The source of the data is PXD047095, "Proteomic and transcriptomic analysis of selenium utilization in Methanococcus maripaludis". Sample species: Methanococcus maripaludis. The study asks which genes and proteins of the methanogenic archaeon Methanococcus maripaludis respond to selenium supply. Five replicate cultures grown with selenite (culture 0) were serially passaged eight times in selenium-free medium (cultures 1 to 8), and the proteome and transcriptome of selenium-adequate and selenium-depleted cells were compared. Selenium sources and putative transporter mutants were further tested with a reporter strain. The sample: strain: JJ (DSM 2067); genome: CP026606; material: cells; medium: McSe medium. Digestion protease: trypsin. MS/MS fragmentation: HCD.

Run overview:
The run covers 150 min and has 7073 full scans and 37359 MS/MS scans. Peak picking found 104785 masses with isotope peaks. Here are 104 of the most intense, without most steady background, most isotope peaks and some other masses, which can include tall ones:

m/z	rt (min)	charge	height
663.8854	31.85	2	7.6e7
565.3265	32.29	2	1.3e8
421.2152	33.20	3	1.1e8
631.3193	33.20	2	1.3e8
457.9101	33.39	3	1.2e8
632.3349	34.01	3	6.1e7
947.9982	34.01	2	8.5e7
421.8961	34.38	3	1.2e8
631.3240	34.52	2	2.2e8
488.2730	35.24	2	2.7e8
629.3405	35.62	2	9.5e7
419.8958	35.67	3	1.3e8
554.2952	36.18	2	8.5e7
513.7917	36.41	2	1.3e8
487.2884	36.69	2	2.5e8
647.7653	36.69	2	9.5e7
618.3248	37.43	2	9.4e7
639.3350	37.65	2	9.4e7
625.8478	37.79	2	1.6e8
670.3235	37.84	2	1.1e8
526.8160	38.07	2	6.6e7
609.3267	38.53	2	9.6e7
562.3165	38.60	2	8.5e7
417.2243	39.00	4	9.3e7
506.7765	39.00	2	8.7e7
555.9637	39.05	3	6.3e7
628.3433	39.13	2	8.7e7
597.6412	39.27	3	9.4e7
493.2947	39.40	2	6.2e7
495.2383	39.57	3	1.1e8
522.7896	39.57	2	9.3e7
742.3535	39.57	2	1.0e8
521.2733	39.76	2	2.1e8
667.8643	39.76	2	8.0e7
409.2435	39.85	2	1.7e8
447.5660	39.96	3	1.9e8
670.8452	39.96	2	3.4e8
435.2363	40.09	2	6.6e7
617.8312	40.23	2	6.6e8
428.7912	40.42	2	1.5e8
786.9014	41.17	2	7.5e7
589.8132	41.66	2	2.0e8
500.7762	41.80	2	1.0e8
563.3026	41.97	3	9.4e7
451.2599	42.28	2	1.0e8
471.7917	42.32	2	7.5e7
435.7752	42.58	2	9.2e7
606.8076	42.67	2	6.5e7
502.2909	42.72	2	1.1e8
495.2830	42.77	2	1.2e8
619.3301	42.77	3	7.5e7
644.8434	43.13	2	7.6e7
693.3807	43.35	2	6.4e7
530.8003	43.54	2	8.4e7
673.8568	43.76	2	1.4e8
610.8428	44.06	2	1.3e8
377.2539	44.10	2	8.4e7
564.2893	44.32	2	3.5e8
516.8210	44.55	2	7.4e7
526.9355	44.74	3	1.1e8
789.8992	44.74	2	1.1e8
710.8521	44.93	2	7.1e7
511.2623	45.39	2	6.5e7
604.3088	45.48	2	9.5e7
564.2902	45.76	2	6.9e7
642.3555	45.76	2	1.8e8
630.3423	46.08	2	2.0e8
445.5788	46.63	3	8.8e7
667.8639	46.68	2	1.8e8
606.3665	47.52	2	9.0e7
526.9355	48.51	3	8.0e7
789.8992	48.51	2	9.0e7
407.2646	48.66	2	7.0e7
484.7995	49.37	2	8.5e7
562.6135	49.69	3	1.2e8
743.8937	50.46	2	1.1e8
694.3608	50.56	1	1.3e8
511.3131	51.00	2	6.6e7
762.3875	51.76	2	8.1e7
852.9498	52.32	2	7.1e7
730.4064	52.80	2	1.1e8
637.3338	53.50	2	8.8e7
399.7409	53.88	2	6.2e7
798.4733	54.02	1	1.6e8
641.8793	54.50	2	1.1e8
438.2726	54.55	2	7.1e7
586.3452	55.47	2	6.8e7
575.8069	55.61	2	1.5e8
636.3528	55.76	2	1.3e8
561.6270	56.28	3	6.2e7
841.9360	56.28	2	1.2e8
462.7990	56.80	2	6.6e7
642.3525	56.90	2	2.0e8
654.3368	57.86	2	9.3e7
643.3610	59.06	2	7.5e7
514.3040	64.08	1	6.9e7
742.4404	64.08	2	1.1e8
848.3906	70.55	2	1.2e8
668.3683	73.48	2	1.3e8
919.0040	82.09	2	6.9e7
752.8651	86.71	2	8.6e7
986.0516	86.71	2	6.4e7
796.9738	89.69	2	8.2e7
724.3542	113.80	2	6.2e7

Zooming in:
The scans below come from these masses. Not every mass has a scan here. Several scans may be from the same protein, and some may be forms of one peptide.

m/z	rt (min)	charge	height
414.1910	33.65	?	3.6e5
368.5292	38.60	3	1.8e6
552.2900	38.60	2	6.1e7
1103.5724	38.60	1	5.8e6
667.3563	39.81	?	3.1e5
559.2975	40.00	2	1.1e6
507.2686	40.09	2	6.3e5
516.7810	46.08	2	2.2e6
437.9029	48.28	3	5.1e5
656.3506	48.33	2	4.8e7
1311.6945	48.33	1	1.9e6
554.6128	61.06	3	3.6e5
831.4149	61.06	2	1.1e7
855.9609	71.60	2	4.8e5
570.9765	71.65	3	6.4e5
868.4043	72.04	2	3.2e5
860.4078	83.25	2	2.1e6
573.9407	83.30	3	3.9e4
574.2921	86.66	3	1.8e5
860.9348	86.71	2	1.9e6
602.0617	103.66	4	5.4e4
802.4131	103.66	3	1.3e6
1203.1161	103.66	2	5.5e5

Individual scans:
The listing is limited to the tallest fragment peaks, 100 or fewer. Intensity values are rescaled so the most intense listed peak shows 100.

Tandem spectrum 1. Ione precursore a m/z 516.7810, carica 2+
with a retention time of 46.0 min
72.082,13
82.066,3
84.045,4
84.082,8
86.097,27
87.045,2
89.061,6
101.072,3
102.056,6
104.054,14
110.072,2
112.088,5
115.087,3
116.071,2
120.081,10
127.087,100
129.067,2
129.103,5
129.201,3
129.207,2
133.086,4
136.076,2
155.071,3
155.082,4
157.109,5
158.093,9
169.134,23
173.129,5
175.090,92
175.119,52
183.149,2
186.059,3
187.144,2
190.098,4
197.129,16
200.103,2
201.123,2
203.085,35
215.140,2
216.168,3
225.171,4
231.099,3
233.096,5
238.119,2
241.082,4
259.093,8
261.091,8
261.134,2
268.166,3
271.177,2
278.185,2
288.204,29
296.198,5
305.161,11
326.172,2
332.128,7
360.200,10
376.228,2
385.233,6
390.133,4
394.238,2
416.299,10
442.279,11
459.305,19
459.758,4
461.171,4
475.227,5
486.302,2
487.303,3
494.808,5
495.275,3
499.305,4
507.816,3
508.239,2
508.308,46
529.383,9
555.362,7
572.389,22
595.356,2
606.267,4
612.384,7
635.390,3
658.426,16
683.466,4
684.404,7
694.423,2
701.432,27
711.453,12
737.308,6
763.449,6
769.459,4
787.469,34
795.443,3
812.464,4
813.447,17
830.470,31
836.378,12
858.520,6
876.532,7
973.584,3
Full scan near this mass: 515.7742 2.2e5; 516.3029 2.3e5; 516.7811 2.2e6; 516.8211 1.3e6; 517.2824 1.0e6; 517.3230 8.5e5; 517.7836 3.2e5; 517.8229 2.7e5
Suggested sequence: MAEELLK(+43.01)R
Reliability: 80%
Other contenders: MAEELK(+43.01)LR (10%)
Protein: Acetyl-CoA decarbonylase/synthase complex subunit alpha (cdhA, A0A2L1C7U5), if the peptide is right
Peak assignments under the best match: 175.119 = y1 +R; 459.305 = y3 +LK(+43.01); 572.389 = y4 +L; 701.432 = y5 +E; 830.470 = y6 +E; 203.085 = b2 +MA; 332.128 = b3 +E; 461.171 = b4 +E; 157.109 = y1-18; 158.093 = y1-17; 442.279 = y3-17; 555.362 = y4-17; 278.185 = y4-17^2; 684.404 = y5-17; 812.464 = y6-18; 813.447 = y6-17; 175.090 = a2; 84.045 = imm. E-18; 86.097 = imm. L/I; 102.056 = imm. E; 104.054 = imm. M; 112.088 = imm. R-17

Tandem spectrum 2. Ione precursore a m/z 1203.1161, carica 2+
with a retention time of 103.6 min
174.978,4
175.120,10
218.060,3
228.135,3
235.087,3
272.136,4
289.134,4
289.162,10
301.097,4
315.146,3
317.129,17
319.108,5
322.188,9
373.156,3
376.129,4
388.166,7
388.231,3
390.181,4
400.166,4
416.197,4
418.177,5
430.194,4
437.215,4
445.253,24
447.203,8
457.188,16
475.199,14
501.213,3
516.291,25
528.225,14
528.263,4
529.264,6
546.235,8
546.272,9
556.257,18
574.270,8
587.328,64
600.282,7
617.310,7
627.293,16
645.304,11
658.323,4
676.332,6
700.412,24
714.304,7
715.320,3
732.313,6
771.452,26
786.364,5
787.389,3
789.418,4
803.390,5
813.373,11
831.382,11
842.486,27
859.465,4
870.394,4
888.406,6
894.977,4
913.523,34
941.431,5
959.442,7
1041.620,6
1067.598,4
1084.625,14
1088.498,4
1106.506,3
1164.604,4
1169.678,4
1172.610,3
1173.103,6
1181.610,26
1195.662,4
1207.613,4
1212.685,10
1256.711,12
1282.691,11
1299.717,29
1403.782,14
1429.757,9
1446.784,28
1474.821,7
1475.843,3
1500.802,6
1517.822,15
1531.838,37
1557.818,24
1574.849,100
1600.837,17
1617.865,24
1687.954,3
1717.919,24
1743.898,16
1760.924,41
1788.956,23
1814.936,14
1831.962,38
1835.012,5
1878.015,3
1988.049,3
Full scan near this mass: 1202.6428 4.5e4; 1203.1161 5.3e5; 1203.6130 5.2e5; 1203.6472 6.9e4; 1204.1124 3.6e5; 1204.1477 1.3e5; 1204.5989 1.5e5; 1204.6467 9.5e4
Suggested sequence: VGTC(+57.02)GVAWGAFSQK(+43.01)AAAIAAGVNR
Reliability: 85%
Other contenders: none found
Protein: Acetyl-CoA decarbonylase/synthase complex subunit alpha (cdhA, A0A2L1C7U5)
Peak assignments: 175.120 = y1 +R; 289.162 = y2 +N; 388.231 = y3 +V; 445.253 = y4 +G; 516.291 = y5 +A; 587.328 = y6 +A; 700.412 = y7 +I; 771.452 = y8 +A; 842.486 = y9 +A; 913.523 = y10 +A; 1084.625 = y11 +K(+43.01); 1212.685 = y12 +Q; 1299.717 = y13 +S; 1446.784 = y14 +F; 1517.822 = y15 +A; 1574.849 = y16 +G; 1760.924 = y17 +W; 1831.962 = y18 +A; 1988.049 = y20 +GV; 418.177 = b4; 475.199 = b5 +G; 574.270 = b6 +V; 645.304 = b7 +A; 831.382 = b8 +W; 888.406 = b9 +G; 959.442 = b10 +A; 1106.506 = b11 +F; 272.136 = y2-17; 1067.598 = y11-17; 1195.662 = y12-17; 1282.691 = y13-17; 1429.757 = y14-17; 1500.802 = y15-17; 1557.818 = y16-17; 1743.898 = y17-17; 1814.936 = y18-17; 400.166 = b4-18; 457.188 = b5-18; 556.257 = b6-18; 627.293 = b7-18; 813.373 = b8-18; 870.394 = b9-18; 941.431 = b10-18; 1088.498 = b11-18; 390.181 = a4; 447.203 = a5; 546.272 = a6; 617.310 = a7; 803.390 = a8; 218.060 = internal C(+57.02)G; 228.135 = internal GVA; 301.097 = internal GTC(+57.02)-18; 315.146 = internal AWG; 317.129 = internal C(+57.02)GV; 319.108 = internal GTC(+57.02); 376.129 = internal GTC(+57.02)G; 388.166 = internal C(+57.02)GVA

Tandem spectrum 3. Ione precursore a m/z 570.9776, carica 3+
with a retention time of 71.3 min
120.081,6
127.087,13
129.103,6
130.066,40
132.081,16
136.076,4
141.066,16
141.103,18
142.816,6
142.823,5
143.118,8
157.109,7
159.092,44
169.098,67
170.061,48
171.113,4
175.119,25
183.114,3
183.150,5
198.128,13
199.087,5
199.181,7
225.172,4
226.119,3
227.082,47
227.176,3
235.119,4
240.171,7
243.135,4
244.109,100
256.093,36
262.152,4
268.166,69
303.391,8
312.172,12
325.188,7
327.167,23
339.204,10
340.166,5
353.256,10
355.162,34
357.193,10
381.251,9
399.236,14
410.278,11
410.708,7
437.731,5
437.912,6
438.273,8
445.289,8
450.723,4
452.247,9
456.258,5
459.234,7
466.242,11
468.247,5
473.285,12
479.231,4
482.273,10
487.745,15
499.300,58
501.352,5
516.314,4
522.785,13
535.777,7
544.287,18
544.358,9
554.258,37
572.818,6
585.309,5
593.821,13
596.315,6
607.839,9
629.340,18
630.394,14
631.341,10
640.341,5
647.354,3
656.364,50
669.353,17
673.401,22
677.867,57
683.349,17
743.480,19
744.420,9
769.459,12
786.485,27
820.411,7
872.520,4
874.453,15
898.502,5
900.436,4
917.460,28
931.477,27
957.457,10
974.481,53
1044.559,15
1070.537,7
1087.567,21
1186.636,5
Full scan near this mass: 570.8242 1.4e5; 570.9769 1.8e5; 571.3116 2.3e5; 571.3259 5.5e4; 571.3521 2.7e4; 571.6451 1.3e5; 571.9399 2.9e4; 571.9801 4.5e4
Suggested sequence: WGIPAVLGPHSSK(+43.01)YR
Reliability: 85%
Other contenders: none found
Protein: Acetyl-CoA decarbonylase/synthase complex subunit alpha (cdhA, A0A2L1C7U5)
Peak assignments: 175.119 = y1 +R; 596.315 = y4 +SK(+43.01)Y; 683.349 = y5 +S; 820.411 = y6 +H; 410.708 = y6^2; 917.460 = y7 +P; 459.234 = y7^2; 974.481 = y8 +G; 487.745 = y8^2; 1087.567 = y9 +L; 544.287 = y9^2; 1186.636 = y10 +V; 593.821 = y10^2; 629.340 = y11^2 +A; 677.867 = y12^2 +P; 452.247 = y12^3; 244.109 = b2 +WG; 357.193 = b3 +I; 157.109 = y1-18; 900.436 = y7-17; 450.723 = y7-17^2; 957.457 = y8-17; 479.231 = y8-17^2; 1070.537 = y9-17; 535.777 = y9-17^2; 585.309 = y10-17^2; 669.353 = y12-17^2; 268.166 = internal GIP; 339.204 = internal GIPA; 381.251 = internal IPAV; 438.273 = internal PAVLG; 136.076 = imm. Y; 159.092 = imm. W

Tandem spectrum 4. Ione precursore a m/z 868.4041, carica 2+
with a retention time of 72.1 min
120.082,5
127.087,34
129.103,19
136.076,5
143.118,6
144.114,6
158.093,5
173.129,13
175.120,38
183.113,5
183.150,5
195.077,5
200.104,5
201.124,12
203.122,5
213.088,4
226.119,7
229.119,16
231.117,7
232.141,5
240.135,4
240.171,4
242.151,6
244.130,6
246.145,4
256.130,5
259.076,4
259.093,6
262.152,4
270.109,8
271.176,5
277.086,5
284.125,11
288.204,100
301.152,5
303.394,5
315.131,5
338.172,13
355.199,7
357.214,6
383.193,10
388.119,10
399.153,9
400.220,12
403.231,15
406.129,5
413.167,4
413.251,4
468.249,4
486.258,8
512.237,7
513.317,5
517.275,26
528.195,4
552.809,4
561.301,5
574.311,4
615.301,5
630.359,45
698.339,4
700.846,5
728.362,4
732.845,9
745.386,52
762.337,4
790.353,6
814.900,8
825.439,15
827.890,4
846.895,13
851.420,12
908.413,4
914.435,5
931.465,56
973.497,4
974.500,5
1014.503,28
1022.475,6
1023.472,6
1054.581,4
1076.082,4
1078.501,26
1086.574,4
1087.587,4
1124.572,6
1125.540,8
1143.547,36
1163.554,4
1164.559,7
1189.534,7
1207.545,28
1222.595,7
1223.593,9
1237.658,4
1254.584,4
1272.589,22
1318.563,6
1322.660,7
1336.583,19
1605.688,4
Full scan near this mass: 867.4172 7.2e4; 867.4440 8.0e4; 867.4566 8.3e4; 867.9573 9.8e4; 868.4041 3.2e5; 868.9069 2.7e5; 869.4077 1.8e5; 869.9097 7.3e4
Suggested sequence: IDK(+43.01)EEM(+15.99)WDLNDLR
Reliability: 90%
Other contenders: none found
Protein: Acetyl-CoA decarbonylase/synthase complex subunit alpha (cdhA, A0A2L1C7U5)
Peak assignments: 175.120 = y1 +R; 288.204 = y2 +L; 403.231 = y3 +D; 517.275 = y4 +N; 630.359 = y5 +L; 745.386 = y6 +D; 931.465 = y7 +W; 1078.501 = y8 +M(+15.99); 1207.545 = y9 +E; 1336.583 = y10 +E; 229.119 = b2 +ID; 400.220 = b3 +K(+43.01); 158.093 = y1-17; 271.176 = y2-17; 728.362 = y6-17; 914.435 = y7-17; 1014.503 = y8-64; 1143.547 = y9-64; 1189.534 = y9-18; 1272.589 = y10-64; 1605.688 = y12-17; 383.193 = b3-17; 512.237 = b4-17; 201.124 = a2; 259.076 = internal EM(+15.99)-18; 259.093 = internal EE; 277.086 = internal EM(+15.99); 301.152 = internal K(+43.01)E; 388.119 = internal EEM(+15.99)-18; 406.129 = internal EEM(+15.99)

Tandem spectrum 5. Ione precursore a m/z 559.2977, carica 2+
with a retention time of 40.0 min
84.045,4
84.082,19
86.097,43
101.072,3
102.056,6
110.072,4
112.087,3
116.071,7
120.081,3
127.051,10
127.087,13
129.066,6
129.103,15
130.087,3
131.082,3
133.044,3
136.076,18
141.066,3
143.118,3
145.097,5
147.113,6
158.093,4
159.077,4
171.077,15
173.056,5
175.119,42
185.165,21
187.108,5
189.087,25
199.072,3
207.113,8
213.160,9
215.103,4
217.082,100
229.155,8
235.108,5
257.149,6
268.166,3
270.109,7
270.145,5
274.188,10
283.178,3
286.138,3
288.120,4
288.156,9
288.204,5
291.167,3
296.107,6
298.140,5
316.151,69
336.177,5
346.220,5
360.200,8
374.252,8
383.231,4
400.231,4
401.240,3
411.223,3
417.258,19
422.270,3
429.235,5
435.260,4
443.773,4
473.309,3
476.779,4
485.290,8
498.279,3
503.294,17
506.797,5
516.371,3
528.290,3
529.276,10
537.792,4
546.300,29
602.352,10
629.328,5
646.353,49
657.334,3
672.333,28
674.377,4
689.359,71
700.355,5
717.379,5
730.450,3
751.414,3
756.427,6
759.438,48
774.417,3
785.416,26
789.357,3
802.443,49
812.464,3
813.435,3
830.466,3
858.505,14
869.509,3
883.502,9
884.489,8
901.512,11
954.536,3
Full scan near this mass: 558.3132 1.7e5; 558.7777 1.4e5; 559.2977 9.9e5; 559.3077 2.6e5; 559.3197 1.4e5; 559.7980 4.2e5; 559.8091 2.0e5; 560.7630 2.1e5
Suggested sequence: TDVLE(+57.02)EAKR
Reliability: 75%
Other contenders: none found
Protein: Acetyl-CoA decarbonylase/synthase complex subunit alpha (cdhA, A0A2L1C7U5), if the peptide is right
Peak assignments: 175.119 = y1 +R; 374.252 = y3 +AK; 503.294 = y4 +E; 689.359 = y5 +E(+57.02); 802.443 = y6 +L; 901.512 = y7 +V; 217.082 = b2 +TD; 316.151 = b3 +V; 429.235 = b4 +L; 158.093 = y1-17; 672.333 = y5-17; 336.177 = y5-18^2; 785.416 = y6-17; 883.502 = y7-18; 884.489 = y7-17; 199.072 = b2-18; 298.140 = b3-18; 411.223 = b4-18; 189.087 = a2; 288.156 = a3; 401.240 = a4; 185.165 = internal VL-28; 187.108 = internal DV-28; 213.160 = internal VL; 215.103 = internal DV; 84.045 = imm. E-18; 84.082 = imm. K-17; 86.097 = imm. L/I; 102.056 = imm. E; 112.087 = imm. R-17

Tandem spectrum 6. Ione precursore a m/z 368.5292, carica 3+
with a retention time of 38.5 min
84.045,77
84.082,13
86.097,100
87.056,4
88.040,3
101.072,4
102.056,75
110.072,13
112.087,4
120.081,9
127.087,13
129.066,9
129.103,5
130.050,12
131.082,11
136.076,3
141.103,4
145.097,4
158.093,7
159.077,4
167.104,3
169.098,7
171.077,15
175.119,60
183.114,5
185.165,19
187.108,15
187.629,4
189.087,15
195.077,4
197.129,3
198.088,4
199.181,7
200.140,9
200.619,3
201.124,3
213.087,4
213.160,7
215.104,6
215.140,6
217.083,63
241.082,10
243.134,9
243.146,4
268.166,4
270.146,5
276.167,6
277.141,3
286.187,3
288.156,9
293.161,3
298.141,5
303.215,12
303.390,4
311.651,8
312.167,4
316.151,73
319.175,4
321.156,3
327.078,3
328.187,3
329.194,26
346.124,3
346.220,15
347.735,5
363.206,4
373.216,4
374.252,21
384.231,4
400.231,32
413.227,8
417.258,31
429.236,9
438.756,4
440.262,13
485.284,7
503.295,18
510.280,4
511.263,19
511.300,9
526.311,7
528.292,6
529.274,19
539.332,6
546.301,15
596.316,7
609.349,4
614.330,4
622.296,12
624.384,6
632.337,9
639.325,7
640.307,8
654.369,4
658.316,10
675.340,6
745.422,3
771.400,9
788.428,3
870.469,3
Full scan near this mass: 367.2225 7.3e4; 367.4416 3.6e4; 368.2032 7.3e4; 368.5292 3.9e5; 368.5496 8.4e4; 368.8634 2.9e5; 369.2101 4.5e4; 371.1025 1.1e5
Suggested sequence: TDVLEEAK(+43.01)R
Reliability: 90%
Other contenders: none found
Protein: Acetyl-CoA decarbonylase/synthase complex subunit alpha (cdhA, A0A2L1C7U5)
Peak assignments: 175.119 = y1 +R; 346.220 = y2 +K(+43.01); 417.258 = y3 +A; 546.301 = y4 +E; 675.340 = y5 +E; 788.428 = y6 +L; 217.083 = b2 +TD; 316.151 = b3 +V; 429.236 = b4 +L; 158.093 = y1-17; 329.194 = y2-17; 400.231 = y3-17; 200.619 = y3-17^2; 528.292 = y4-18; 529.274 = y4-17; 658.316 = y5-17; 771.400 = y6-17; 870.469 = y7-17; 298.141 = b3-18; 189.087 = a2; 288.156 = a3; 185.165 = internal VL-28; 187.108 = internal DV-28; 213.160 = internal VL; 215.104 = internal DV; 215.140 = internal LE-28; 243.134 = internal LE; 243.146 = internal AK(+43.01); 328.187 = internal DVL; 84.045 = imm. E-18; 86.097 = imm. L/I; 88.040 = imm. D; 102.056 = imm. E; 112.087 = imm. R-17

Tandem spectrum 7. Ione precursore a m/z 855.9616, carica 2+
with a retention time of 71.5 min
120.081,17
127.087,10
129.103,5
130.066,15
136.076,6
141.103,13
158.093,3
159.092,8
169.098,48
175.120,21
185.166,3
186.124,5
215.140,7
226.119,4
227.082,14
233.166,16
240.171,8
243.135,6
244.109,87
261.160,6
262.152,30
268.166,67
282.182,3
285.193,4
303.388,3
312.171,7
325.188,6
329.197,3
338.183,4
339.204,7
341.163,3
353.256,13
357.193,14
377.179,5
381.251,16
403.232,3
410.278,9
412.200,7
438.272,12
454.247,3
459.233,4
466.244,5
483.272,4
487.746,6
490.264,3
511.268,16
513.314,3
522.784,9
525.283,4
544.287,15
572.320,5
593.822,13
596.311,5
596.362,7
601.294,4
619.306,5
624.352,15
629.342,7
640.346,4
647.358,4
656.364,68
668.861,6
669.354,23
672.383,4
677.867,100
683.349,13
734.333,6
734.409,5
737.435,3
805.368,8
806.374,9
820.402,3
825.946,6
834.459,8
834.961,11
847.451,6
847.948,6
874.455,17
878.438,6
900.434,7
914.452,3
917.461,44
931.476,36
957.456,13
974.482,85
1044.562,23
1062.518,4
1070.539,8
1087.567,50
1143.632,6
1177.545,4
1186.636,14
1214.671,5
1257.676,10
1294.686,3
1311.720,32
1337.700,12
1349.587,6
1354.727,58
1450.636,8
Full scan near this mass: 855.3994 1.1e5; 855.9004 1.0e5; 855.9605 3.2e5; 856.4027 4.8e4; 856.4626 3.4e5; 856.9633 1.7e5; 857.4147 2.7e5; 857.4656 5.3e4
The same neutral mass as scan 3, at another charge and at about the same time. Recurring here: that scan's y8, y8^2, y9, y9^2, y10, y10^2, y11^2 and y12^2.
Suggested sequence: WGIPAVLGPHSSK(+43.01)YR
Reliability: 85%
Other contenders: none found
Protein: Acetyl-CoA decarbonylase/synthase complex subunit alpha (cdhA, A0A2L1C7U5)
Peak assignments: 175.120 = y1 +R; 338.183 = y2 +Y; 596.311 = y4 +SK(+43.01); 683.349 = y5 +S; 820.402 = y6 +H; 917.461 = y7 +P; 459.233 = y7^2; 974.482 = y8 +G; 487.746 = y8^2; 1087.567 = y9 +L; 544.287 = y9^2; 1186.636 = y10 +V; 593.822 = y10^2; 1257.676 = y11 +A; 629.342 = y11^2; 1354.727 = y12 +P; 677.867 = y12^2; 734.409 = y13^2 +I; 244.109 = b2 +WG; 357.193 = b3 +I; 454.247 = b4 +P; 525.283 = b5 +A; 624.352 = b6 +V; 737.435 = b7 +L; 158.093 = y1-17; 900.434 = y7-17; 957.456 = y8-17; 1070.539 = y9-17; 1337.700 = y12-17; 668.861 = y12-18^2; 669.354 = y12-17^2; 329.197 = a3; 596.362 = a6; 847.451 = prec-17^2; 141.103 = internal PA-28; 169.098 = internal PA; 268.166 = internal GIP; 282.182 = internal IPA; 339.204 = internal GIPA; 381.251 = internal IPAV; 438.272 = internal PAVLG; 136.076 = imm. Y; 159.092 = imm. W; 847.948 = prec-17^2 M+1

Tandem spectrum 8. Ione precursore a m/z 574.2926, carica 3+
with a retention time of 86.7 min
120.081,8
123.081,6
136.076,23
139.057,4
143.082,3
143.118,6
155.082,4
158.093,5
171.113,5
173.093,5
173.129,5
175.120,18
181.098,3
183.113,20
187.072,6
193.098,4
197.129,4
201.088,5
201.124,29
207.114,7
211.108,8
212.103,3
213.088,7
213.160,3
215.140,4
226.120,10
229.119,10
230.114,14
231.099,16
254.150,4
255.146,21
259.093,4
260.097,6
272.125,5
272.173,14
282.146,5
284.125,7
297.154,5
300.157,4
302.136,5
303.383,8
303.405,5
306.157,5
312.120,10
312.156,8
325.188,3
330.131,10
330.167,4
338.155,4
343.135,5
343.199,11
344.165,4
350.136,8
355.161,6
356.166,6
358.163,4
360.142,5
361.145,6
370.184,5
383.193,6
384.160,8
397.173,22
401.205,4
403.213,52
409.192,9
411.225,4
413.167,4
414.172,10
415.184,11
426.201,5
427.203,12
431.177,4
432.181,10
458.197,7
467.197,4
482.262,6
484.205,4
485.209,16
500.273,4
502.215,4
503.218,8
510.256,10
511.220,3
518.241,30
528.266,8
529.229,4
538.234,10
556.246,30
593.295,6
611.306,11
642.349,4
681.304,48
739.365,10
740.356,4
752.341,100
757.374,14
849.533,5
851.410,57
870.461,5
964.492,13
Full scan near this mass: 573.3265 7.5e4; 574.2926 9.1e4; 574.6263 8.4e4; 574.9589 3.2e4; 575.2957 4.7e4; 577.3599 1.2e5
Suggested sequence: EVADITQIVAYDMPR
Reliability: 99%
Other contenders: none found
Protein: Acetyl-CoA decarbonylase/synthase complex subunit alpha (cdhA, A0A2L1C7U5)
Peak assignments: 175.120 = y1 +R; 272.173 = y2 +P; 403.213 = y3 +M; 518.241 = y4 +D; 681.304 = y5 +Y; 752.341 = y6 +A; 851.410 = y7 +V; 964.492 = y8 +I; 229.119 = b2 +EV; 300.157 = b3 +A; 415.184 = b4 +D; 528.266 = b5 +I; 757.374 = b7 +TQ; 870.461 = b8 +I; 158.093 = y1-17; 255.146 = y2-17; 211.108 = b2-18; 282.146 = b3-18; 397.173 = b4-18; 510.256 = b5-18; 611.306 = b6-18; 739.365 = b7-18; 740.356 = b7-17; 201.124 = a2; 500.273 = a5; 143.118 = internal VA-28; 171.113 = internal VA; 187.072 = internal AD; 197.129 = internal IT-18; 212.103 = internal TQ-18; 213.160 = internal IV; 215.140 = internal IT; 230.114 = internal TQ; 312.156 = internal DIT-18; 325.188 = internal ITQ-18; 330.167 = internal DIT; 343.199 = internal ITQ; 350.136 = internal AYD; 401.205 = internal ADIT; 136.076 = imm. Y

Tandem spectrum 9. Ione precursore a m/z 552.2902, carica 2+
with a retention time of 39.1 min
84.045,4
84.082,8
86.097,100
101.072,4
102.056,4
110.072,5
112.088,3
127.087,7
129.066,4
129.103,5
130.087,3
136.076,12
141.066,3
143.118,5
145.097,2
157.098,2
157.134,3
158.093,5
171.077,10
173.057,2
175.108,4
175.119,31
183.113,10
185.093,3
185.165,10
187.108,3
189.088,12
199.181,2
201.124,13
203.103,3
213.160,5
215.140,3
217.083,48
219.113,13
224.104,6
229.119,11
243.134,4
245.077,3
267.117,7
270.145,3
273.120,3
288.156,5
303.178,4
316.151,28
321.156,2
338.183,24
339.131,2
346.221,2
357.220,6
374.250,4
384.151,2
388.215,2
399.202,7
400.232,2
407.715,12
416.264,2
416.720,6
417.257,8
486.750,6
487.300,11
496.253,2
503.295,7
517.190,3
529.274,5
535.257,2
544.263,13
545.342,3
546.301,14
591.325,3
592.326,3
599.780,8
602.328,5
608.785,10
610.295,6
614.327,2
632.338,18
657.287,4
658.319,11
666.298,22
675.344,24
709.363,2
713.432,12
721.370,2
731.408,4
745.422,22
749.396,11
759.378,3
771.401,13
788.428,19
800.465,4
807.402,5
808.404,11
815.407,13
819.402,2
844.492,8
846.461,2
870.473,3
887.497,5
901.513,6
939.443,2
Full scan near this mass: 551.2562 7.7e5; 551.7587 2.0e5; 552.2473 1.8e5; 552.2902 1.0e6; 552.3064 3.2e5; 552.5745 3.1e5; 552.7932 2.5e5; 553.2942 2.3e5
Same neutral mass as scan 6, at another charge. The peaks in common include scan 6's b2, b3, y1, y2, y3, y4, y5 and y6.
Suggested sequence: TDVLEEAK(+43.01)R
Reliability: 90%
Other contenders: none found
Protein: Acetyl-CoA decarbonylase/synthase complex subunit alpha (cdhA, A0A2L1C7U5)
Peak assignments: 175.119 = y1 +R; 346.221 = y2 +K(+43.01); 417.257 = y3 +A; 546.301 = y4 +E; 675.344 = y5 +E; 788.428 = y6 +L; 887.497 = y7 +V; 217.083 = b2 +TD; 316.151 = b3 +V; 158.093 = y1-17; 400.232 = y3-17; 529.274 = y4-17; 658.319 = y5-17; 771.401 = y6-17; 870.473 = y7-17; 189.088 = a2; 288.156 = a3; 84.045 = imm. E-18; 86.097 = imm. L/I; 102.056 = imm. E; 112.088 = imm. R-17

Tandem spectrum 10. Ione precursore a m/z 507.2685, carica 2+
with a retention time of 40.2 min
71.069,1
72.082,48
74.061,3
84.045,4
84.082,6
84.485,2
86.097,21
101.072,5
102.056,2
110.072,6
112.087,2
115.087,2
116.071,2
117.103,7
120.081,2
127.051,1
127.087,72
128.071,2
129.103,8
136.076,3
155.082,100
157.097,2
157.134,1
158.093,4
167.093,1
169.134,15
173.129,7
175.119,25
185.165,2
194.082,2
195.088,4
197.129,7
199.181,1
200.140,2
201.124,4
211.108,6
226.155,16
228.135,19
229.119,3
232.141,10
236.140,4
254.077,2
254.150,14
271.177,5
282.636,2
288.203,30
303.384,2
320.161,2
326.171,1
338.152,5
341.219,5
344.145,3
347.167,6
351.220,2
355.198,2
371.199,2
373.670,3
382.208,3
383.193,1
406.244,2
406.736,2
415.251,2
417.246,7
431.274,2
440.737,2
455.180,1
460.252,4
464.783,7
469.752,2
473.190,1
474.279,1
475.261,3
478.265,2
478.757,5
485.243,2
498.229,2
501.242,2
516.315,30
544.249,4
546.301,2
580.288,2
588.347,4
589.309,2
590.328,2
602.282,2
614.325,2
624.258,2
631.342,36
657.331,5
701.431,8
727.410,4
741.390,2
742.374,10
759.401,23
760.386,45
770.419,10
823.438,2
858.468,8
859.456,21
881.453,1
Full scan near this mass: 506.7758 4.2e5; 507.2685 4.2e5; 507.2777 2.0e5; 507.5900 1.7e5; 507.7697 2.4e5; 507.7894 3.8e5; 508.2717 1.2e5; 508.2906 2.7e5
Suggested sequence: GPVQ(+0.98)DVEIR
Reliability: 99%
Other contenders: none found
Protein: Acetyl-CoA decarbonylase/synthase complex subunit alpha (cdhA, A0A2L1C7U5)
Peak assignments: 175.119 = y1 +R; 288.203 = y2 +I; 417.246 = y3 +E; 516.315 = y4 +V; 631.342 = y5 +D; 760.386 = y6 +Q(+0.98); 859.456 = y7 +V; 478.757 = y8^2 +P; 155.082 = b2 +GP; 254.150 = b3 +V; 383.193 = b4 +Q(+0.98); 158.093 = y1-17; 271.177 = y2-17; 742.374 = y6-18; 469.752 = y8-18^2; 236.140 = b3-18; 127.087 = a2; 226.155 = a3; 355.198 = a4; 169.134 = internal PV-28; 197.129 = internal PV; 201.124 = internal VQ(+0.98)-28; 229.119 = internal VQ(+0.98); 326.171 = internal PVQ(+0.98); 344.145 = internal VQ(+0.98)D; 473.190 = internal Q(+0.98)DVE; 72.082 = imm. V; 84.045 = imm. E-18; 86.097 = imm. L/I; 102.056 = imm. E; 112.087 = imm. R-17

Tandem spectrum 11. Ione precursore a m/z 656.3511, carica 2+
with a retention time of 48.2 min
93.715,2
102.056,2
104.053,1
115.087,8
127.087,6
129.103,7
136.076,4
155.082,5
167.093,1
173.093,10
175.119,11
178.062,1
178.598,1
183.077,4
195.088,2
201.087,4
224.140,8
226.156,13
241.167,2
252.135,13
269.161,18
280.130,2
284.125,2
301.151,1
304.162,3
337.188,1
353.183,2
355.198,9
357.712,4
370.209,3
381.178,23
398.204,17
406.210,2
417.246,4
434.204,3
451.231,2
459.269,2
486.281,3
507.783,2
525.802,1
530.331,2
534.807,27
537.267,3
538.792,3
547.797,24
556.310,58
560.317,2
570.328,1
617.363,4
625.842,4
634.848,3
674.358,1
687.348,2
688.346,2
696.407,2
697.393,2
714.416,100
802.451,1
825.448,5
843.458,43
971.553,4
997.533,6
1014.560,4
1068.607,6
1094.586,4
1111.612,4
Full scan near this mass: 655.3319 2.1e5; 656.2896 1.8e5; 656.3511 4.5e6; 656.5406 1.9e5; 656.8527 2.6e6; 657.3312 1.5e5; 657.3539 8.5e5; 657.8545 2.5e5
Suggested sequence: EAPK(+43.01)EPSLLER
Reliability: 90%
Other contenders: none found
Protein: Acetyl-CoA decarbonylase/synthase complex subunit alpha (cdhA, A0A2L1C7U5)
Peak assignments: 175.119 = y1 +R; 304.162 = y2 +E; 417.246 = y3 +L; 530.331 = y4 +L; 617.363 = y5 +S; 714.416 = y6 +P; 357.712 = y6^2; 843.458 = y7 +E; 1014.560 = y8 +K(+43.01); 507.783 = y8^2; 1111.612 = y9 +P; 556.310 = y9^2; 201.087 = b2 +EA; 696.407 = y6-18; 697.393 = y6-17; 825.448 = y7-18; 997.533 = y8-17; 1094.586 = y9-17; 547.797 = y9-17^2; 183.077 = b2-18; 280.130 = b3-18; 451.231 = b4-18; 102.056 = a1; 173.093 = a2; 241.167 = internal PK(+43.01)-28; 269.161 = internal PK(+43.01); 301.151 = internal K(+43.01)E; 398.204 = internal PK(+43.01)E

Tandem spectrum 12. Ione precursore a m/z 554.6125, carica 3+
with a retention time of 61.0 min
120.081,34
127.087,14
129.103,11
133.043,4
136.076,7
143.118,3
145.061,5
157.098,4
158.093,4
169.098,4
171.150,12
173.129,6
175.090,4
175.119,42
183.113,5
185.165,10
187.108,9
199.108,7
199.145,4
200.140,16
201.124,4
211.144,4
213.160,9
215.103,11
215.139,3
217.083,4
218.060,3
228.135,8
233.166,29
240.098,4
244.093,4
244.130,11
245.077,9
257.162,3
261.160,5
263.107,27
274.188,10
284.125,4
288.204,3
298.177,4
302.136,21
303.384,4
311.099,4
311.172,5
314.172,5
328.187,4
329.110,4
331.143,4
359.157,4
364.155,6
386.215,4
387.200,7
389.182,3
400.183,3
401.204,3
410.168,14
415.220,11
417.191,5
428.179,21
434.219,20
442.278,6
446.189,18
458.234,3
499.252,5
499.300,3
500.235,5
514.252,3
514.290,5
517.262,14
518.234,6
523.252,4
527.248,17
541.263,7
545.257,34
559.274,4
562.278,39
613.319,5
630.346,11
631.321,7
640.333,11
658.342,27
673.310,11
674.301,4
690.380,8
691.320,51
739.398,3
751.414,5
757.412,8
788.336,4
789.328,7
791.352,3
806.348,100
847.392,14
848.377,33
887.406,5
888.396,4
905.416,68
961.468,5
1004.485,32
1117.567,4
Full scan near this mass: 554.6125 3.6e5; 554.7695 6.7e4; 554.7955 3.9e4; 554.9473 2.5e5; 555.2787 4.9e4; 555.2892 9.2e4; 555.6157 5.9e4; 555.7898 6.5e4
Suggested sequence: SGVSDVIVVDEQC(+57.02)VR
Reliability: 99%
Other contenders: none found
Protein: Acetyl-CoA decarbonylase/synthase complex subunit alpha (cdhA, A0A2L1C7U5)
Peak assignments: 175.119 = y1 +R; 274.188 = y2 +V; 434.219 = y3 +C(+57.02); 562.278 = y4 +Q; 691.320 = y5 +E; 806.348 = y6 +D; 905.416 = y7 +V; 1004.485 = y8 +V; 1117.567 = y9 +I; 145.061 = b2 +SG; 244.130 = b3 +V; 446.189 = b5 +SD; 545.257 = b6 +V; 658.342 = b7 +I; 757.412 = b8 +V; 158.093 = y1-17; 257.162 = y2-17; 417.191 = y3-17; 673.310 = y5-18; 674.301 = y5-17; 788.336 = y6-18; 789.328 = y6-17; 887.406 = y7-18; 888.396 = y7-17; 428.179 = b5-18; 527.248 = b6-18; 640.333 = b7-18; 739.398 = b8-18; 517.262 = a6; 630.346 = a7; 129.103 = internal GV-28; 157.098 = internal GV; 169.098 = internal VS-18; 171.150 = internal VV-28; 185.165 = internal VI-28; 187.108 = internal VS; 199.145 = internal VV; 213.160 = internal VI; 215.103 = internal DV; 217.083 = internal DE-28; 245.077 = internal DE; 284.125 = internal VSD-18; 302.136 = internal VSD; 314.172 = internal VVD; 328.187 = internal DVI; 359.157 = internal GVSD; 401.204 = internal VSDV; 415.220 = internal SDVI; 133.043 = imm. C(cam)

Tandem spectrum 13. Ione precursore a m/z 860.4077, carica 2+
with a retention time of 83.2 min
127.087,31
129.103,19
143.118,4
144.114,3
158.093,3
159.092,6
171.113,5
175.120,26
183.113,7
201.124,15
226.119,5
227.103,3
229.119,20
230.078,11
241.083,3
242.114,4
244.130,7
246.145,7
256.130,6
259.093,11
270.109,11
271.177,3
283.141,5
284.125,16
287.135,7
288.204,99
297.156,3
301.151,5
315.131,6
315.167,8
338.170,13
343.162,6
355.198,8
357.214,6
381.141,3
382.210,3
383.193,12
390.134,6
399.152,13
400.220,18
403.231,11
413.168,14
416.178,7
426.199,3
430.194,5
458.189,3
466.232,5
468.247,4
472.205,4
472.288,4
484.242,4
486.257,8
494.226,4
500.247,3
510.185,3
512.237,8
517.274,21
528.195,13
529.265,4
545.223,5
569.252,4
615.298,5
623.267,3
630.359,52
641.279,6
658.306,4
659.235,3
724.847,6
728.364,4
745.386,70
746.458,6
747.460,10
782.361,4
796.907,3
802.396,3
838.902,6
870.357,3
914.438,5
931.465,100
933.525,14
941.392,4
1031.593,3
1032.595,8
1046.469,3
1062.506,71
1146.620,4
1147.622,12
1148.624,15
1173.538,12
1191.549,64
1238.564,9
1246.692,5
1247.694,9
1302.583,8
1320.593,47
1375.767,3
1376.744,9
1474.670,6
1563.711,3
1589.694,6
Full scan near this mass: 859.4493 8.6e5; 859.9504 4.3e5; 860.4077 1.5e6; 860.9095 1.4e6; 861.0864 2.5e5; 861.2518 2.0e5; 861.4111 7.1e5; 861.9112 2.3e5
Compared with scan 4, this peptide measures about 15.99 Da lighter. Shared peaks include scan 4's b3, y1, y2, y3, y4, y5, y6 and y7. Shifted by that mass: scan 4's y8 to 1062.506, y9 to 1191.549, y10 to 1320.593.
Suggested sequence: IDK(+43.01)EEMWDLNDLR
Reliability: 90%
Other contenders: none found
Protein: Acetyl-CoA decarbonylase/synthase complex subunit alpha (cdhA, A0A2L1C7U5)
Peak assignments: 175.120 = y1 +R; 288.204 = y2 +L; 403.231 = y3 +D; 517.274 = y4 +N; 630.359 = y5 +L; 745.386 = y6 +D; 931.465 = y7 +W; 466.232 = y7^2; 1062.506 = y8 +M; 1191.549 = y9 +E; 1320.593 = y10 +E; 229.119 = b2 +ID; 400.220 = b3 +K(+43.01); 529.265 = b4 +E; 658.306 = b5 +E; 158.093 = y1-17; 271.177 = y2-17; 500.247 = y4-17; 728.364 = y6-17; 914.438 = y7-17; 1173.538 = y9-18; 1302.583 = y10-18; 1474.670 = y11-17; 1589.694 = y12-17; 382.210 = b3-18; 383.193 = b3-17; 512.237 = b4-17; 641.279 = b5-17; 201.124 = a2; 230.078 = internal ND; 241.083 = internal EE-18; 259.093 = internal EE; 283.141 = internal K(+43.01)E-18; 287.135 = internal DK(+43.01); 301.151 = internal K(+43.01)E; 343.162 = internal DLN; 390.134 = internal EEM; 416.178 = internal DK(+43.01)E; 430.194 = internal K(+43.01)EE; 458.189 = internal DLND; 545.223 = internal DK(+43.01)EE; 159.092 = imm. W

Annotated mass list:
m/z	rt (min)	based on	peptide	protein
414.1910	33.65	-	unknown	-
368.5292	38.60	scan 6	TDVLEEAK(+43.01)R	cdhA
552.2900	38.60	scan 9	TDVLEEAK(+43.01)R	cdhA
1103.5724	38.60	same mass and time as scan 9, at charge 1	TDVLEEAK(+43.01)R	cdhA
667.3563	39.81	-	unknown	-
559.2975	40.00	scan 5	TDVLE(+57.02)EAKR (uncertain)	cdhA, if the peptide is right
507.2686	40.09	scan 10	GPVQ(+0.98)DVEIR	cdhA
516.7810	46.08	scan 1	MAEELLK(+43.01)R (uncertain)	cdhA, if the peptide is right
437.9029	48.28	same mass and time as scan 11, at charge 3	EAPK(+43.01)EPSLLER	cdhA
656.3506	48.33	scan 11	EAPK(+43.01)EPSLLER	cdhA
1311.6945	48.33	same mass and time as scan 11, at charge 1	EAPK(+43.01)EPSLLER	cdhA
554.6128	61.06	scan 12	SGVSDVIVVDEQC(+57.02)VR	cdhA
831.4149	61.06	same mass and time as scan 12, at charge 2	SGVSDVIVVDEQC(+57.02)VR	cdhA
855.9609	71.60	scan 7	WGIPAVLGPHSSK(+43.01)YR	cdhA
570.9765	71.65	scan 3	WGIPAVLGPHSSK(+43.01)YR	cdhA
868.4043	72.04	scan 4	IDK(+43.01)EEM(+15.99)WDLNDLR	cdhA
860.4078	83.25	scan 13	IDK(+43.01)EEMWDLNDLR	cdhA
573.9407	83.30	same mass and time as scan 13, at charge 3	IDK(+43.01)EEMWDLNDLR	cdhA
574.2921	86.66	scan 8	EVADITQIVAYDMPR	cdhA
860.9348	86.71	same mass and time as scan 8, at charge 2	EVADITQIVAYDMPR	cdhA
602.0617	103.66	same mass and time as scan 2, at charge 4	VGTC(+57.02)GVAWGAFSQK(+43.01)AAAIAAGVNR	cdhA
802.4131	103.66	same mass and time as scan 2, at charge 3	VGTC(+57.02)GVAWGAFSQK(+43.01)AAAIAAGVNR	cdhA
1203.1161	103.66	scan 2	VGTC(+57.02)GVAWGAFSQK(+43.01)AAAIAAGVNR	cdhA

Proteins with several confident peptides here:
- Scans 2, 3, 4, 6, 7, 8, 9, 10, 11, 12 and 13: 8 peptides of Acetyl-CoA decarbonylase/synthase complex subunit alpha (cdhA, A0A2L1C7U5). These scans cover residues 208-222, 304-327, 488-496, 617-655, 662-674 and 769-779 of its 780 residues. Scans 1 and 5 may belong here too.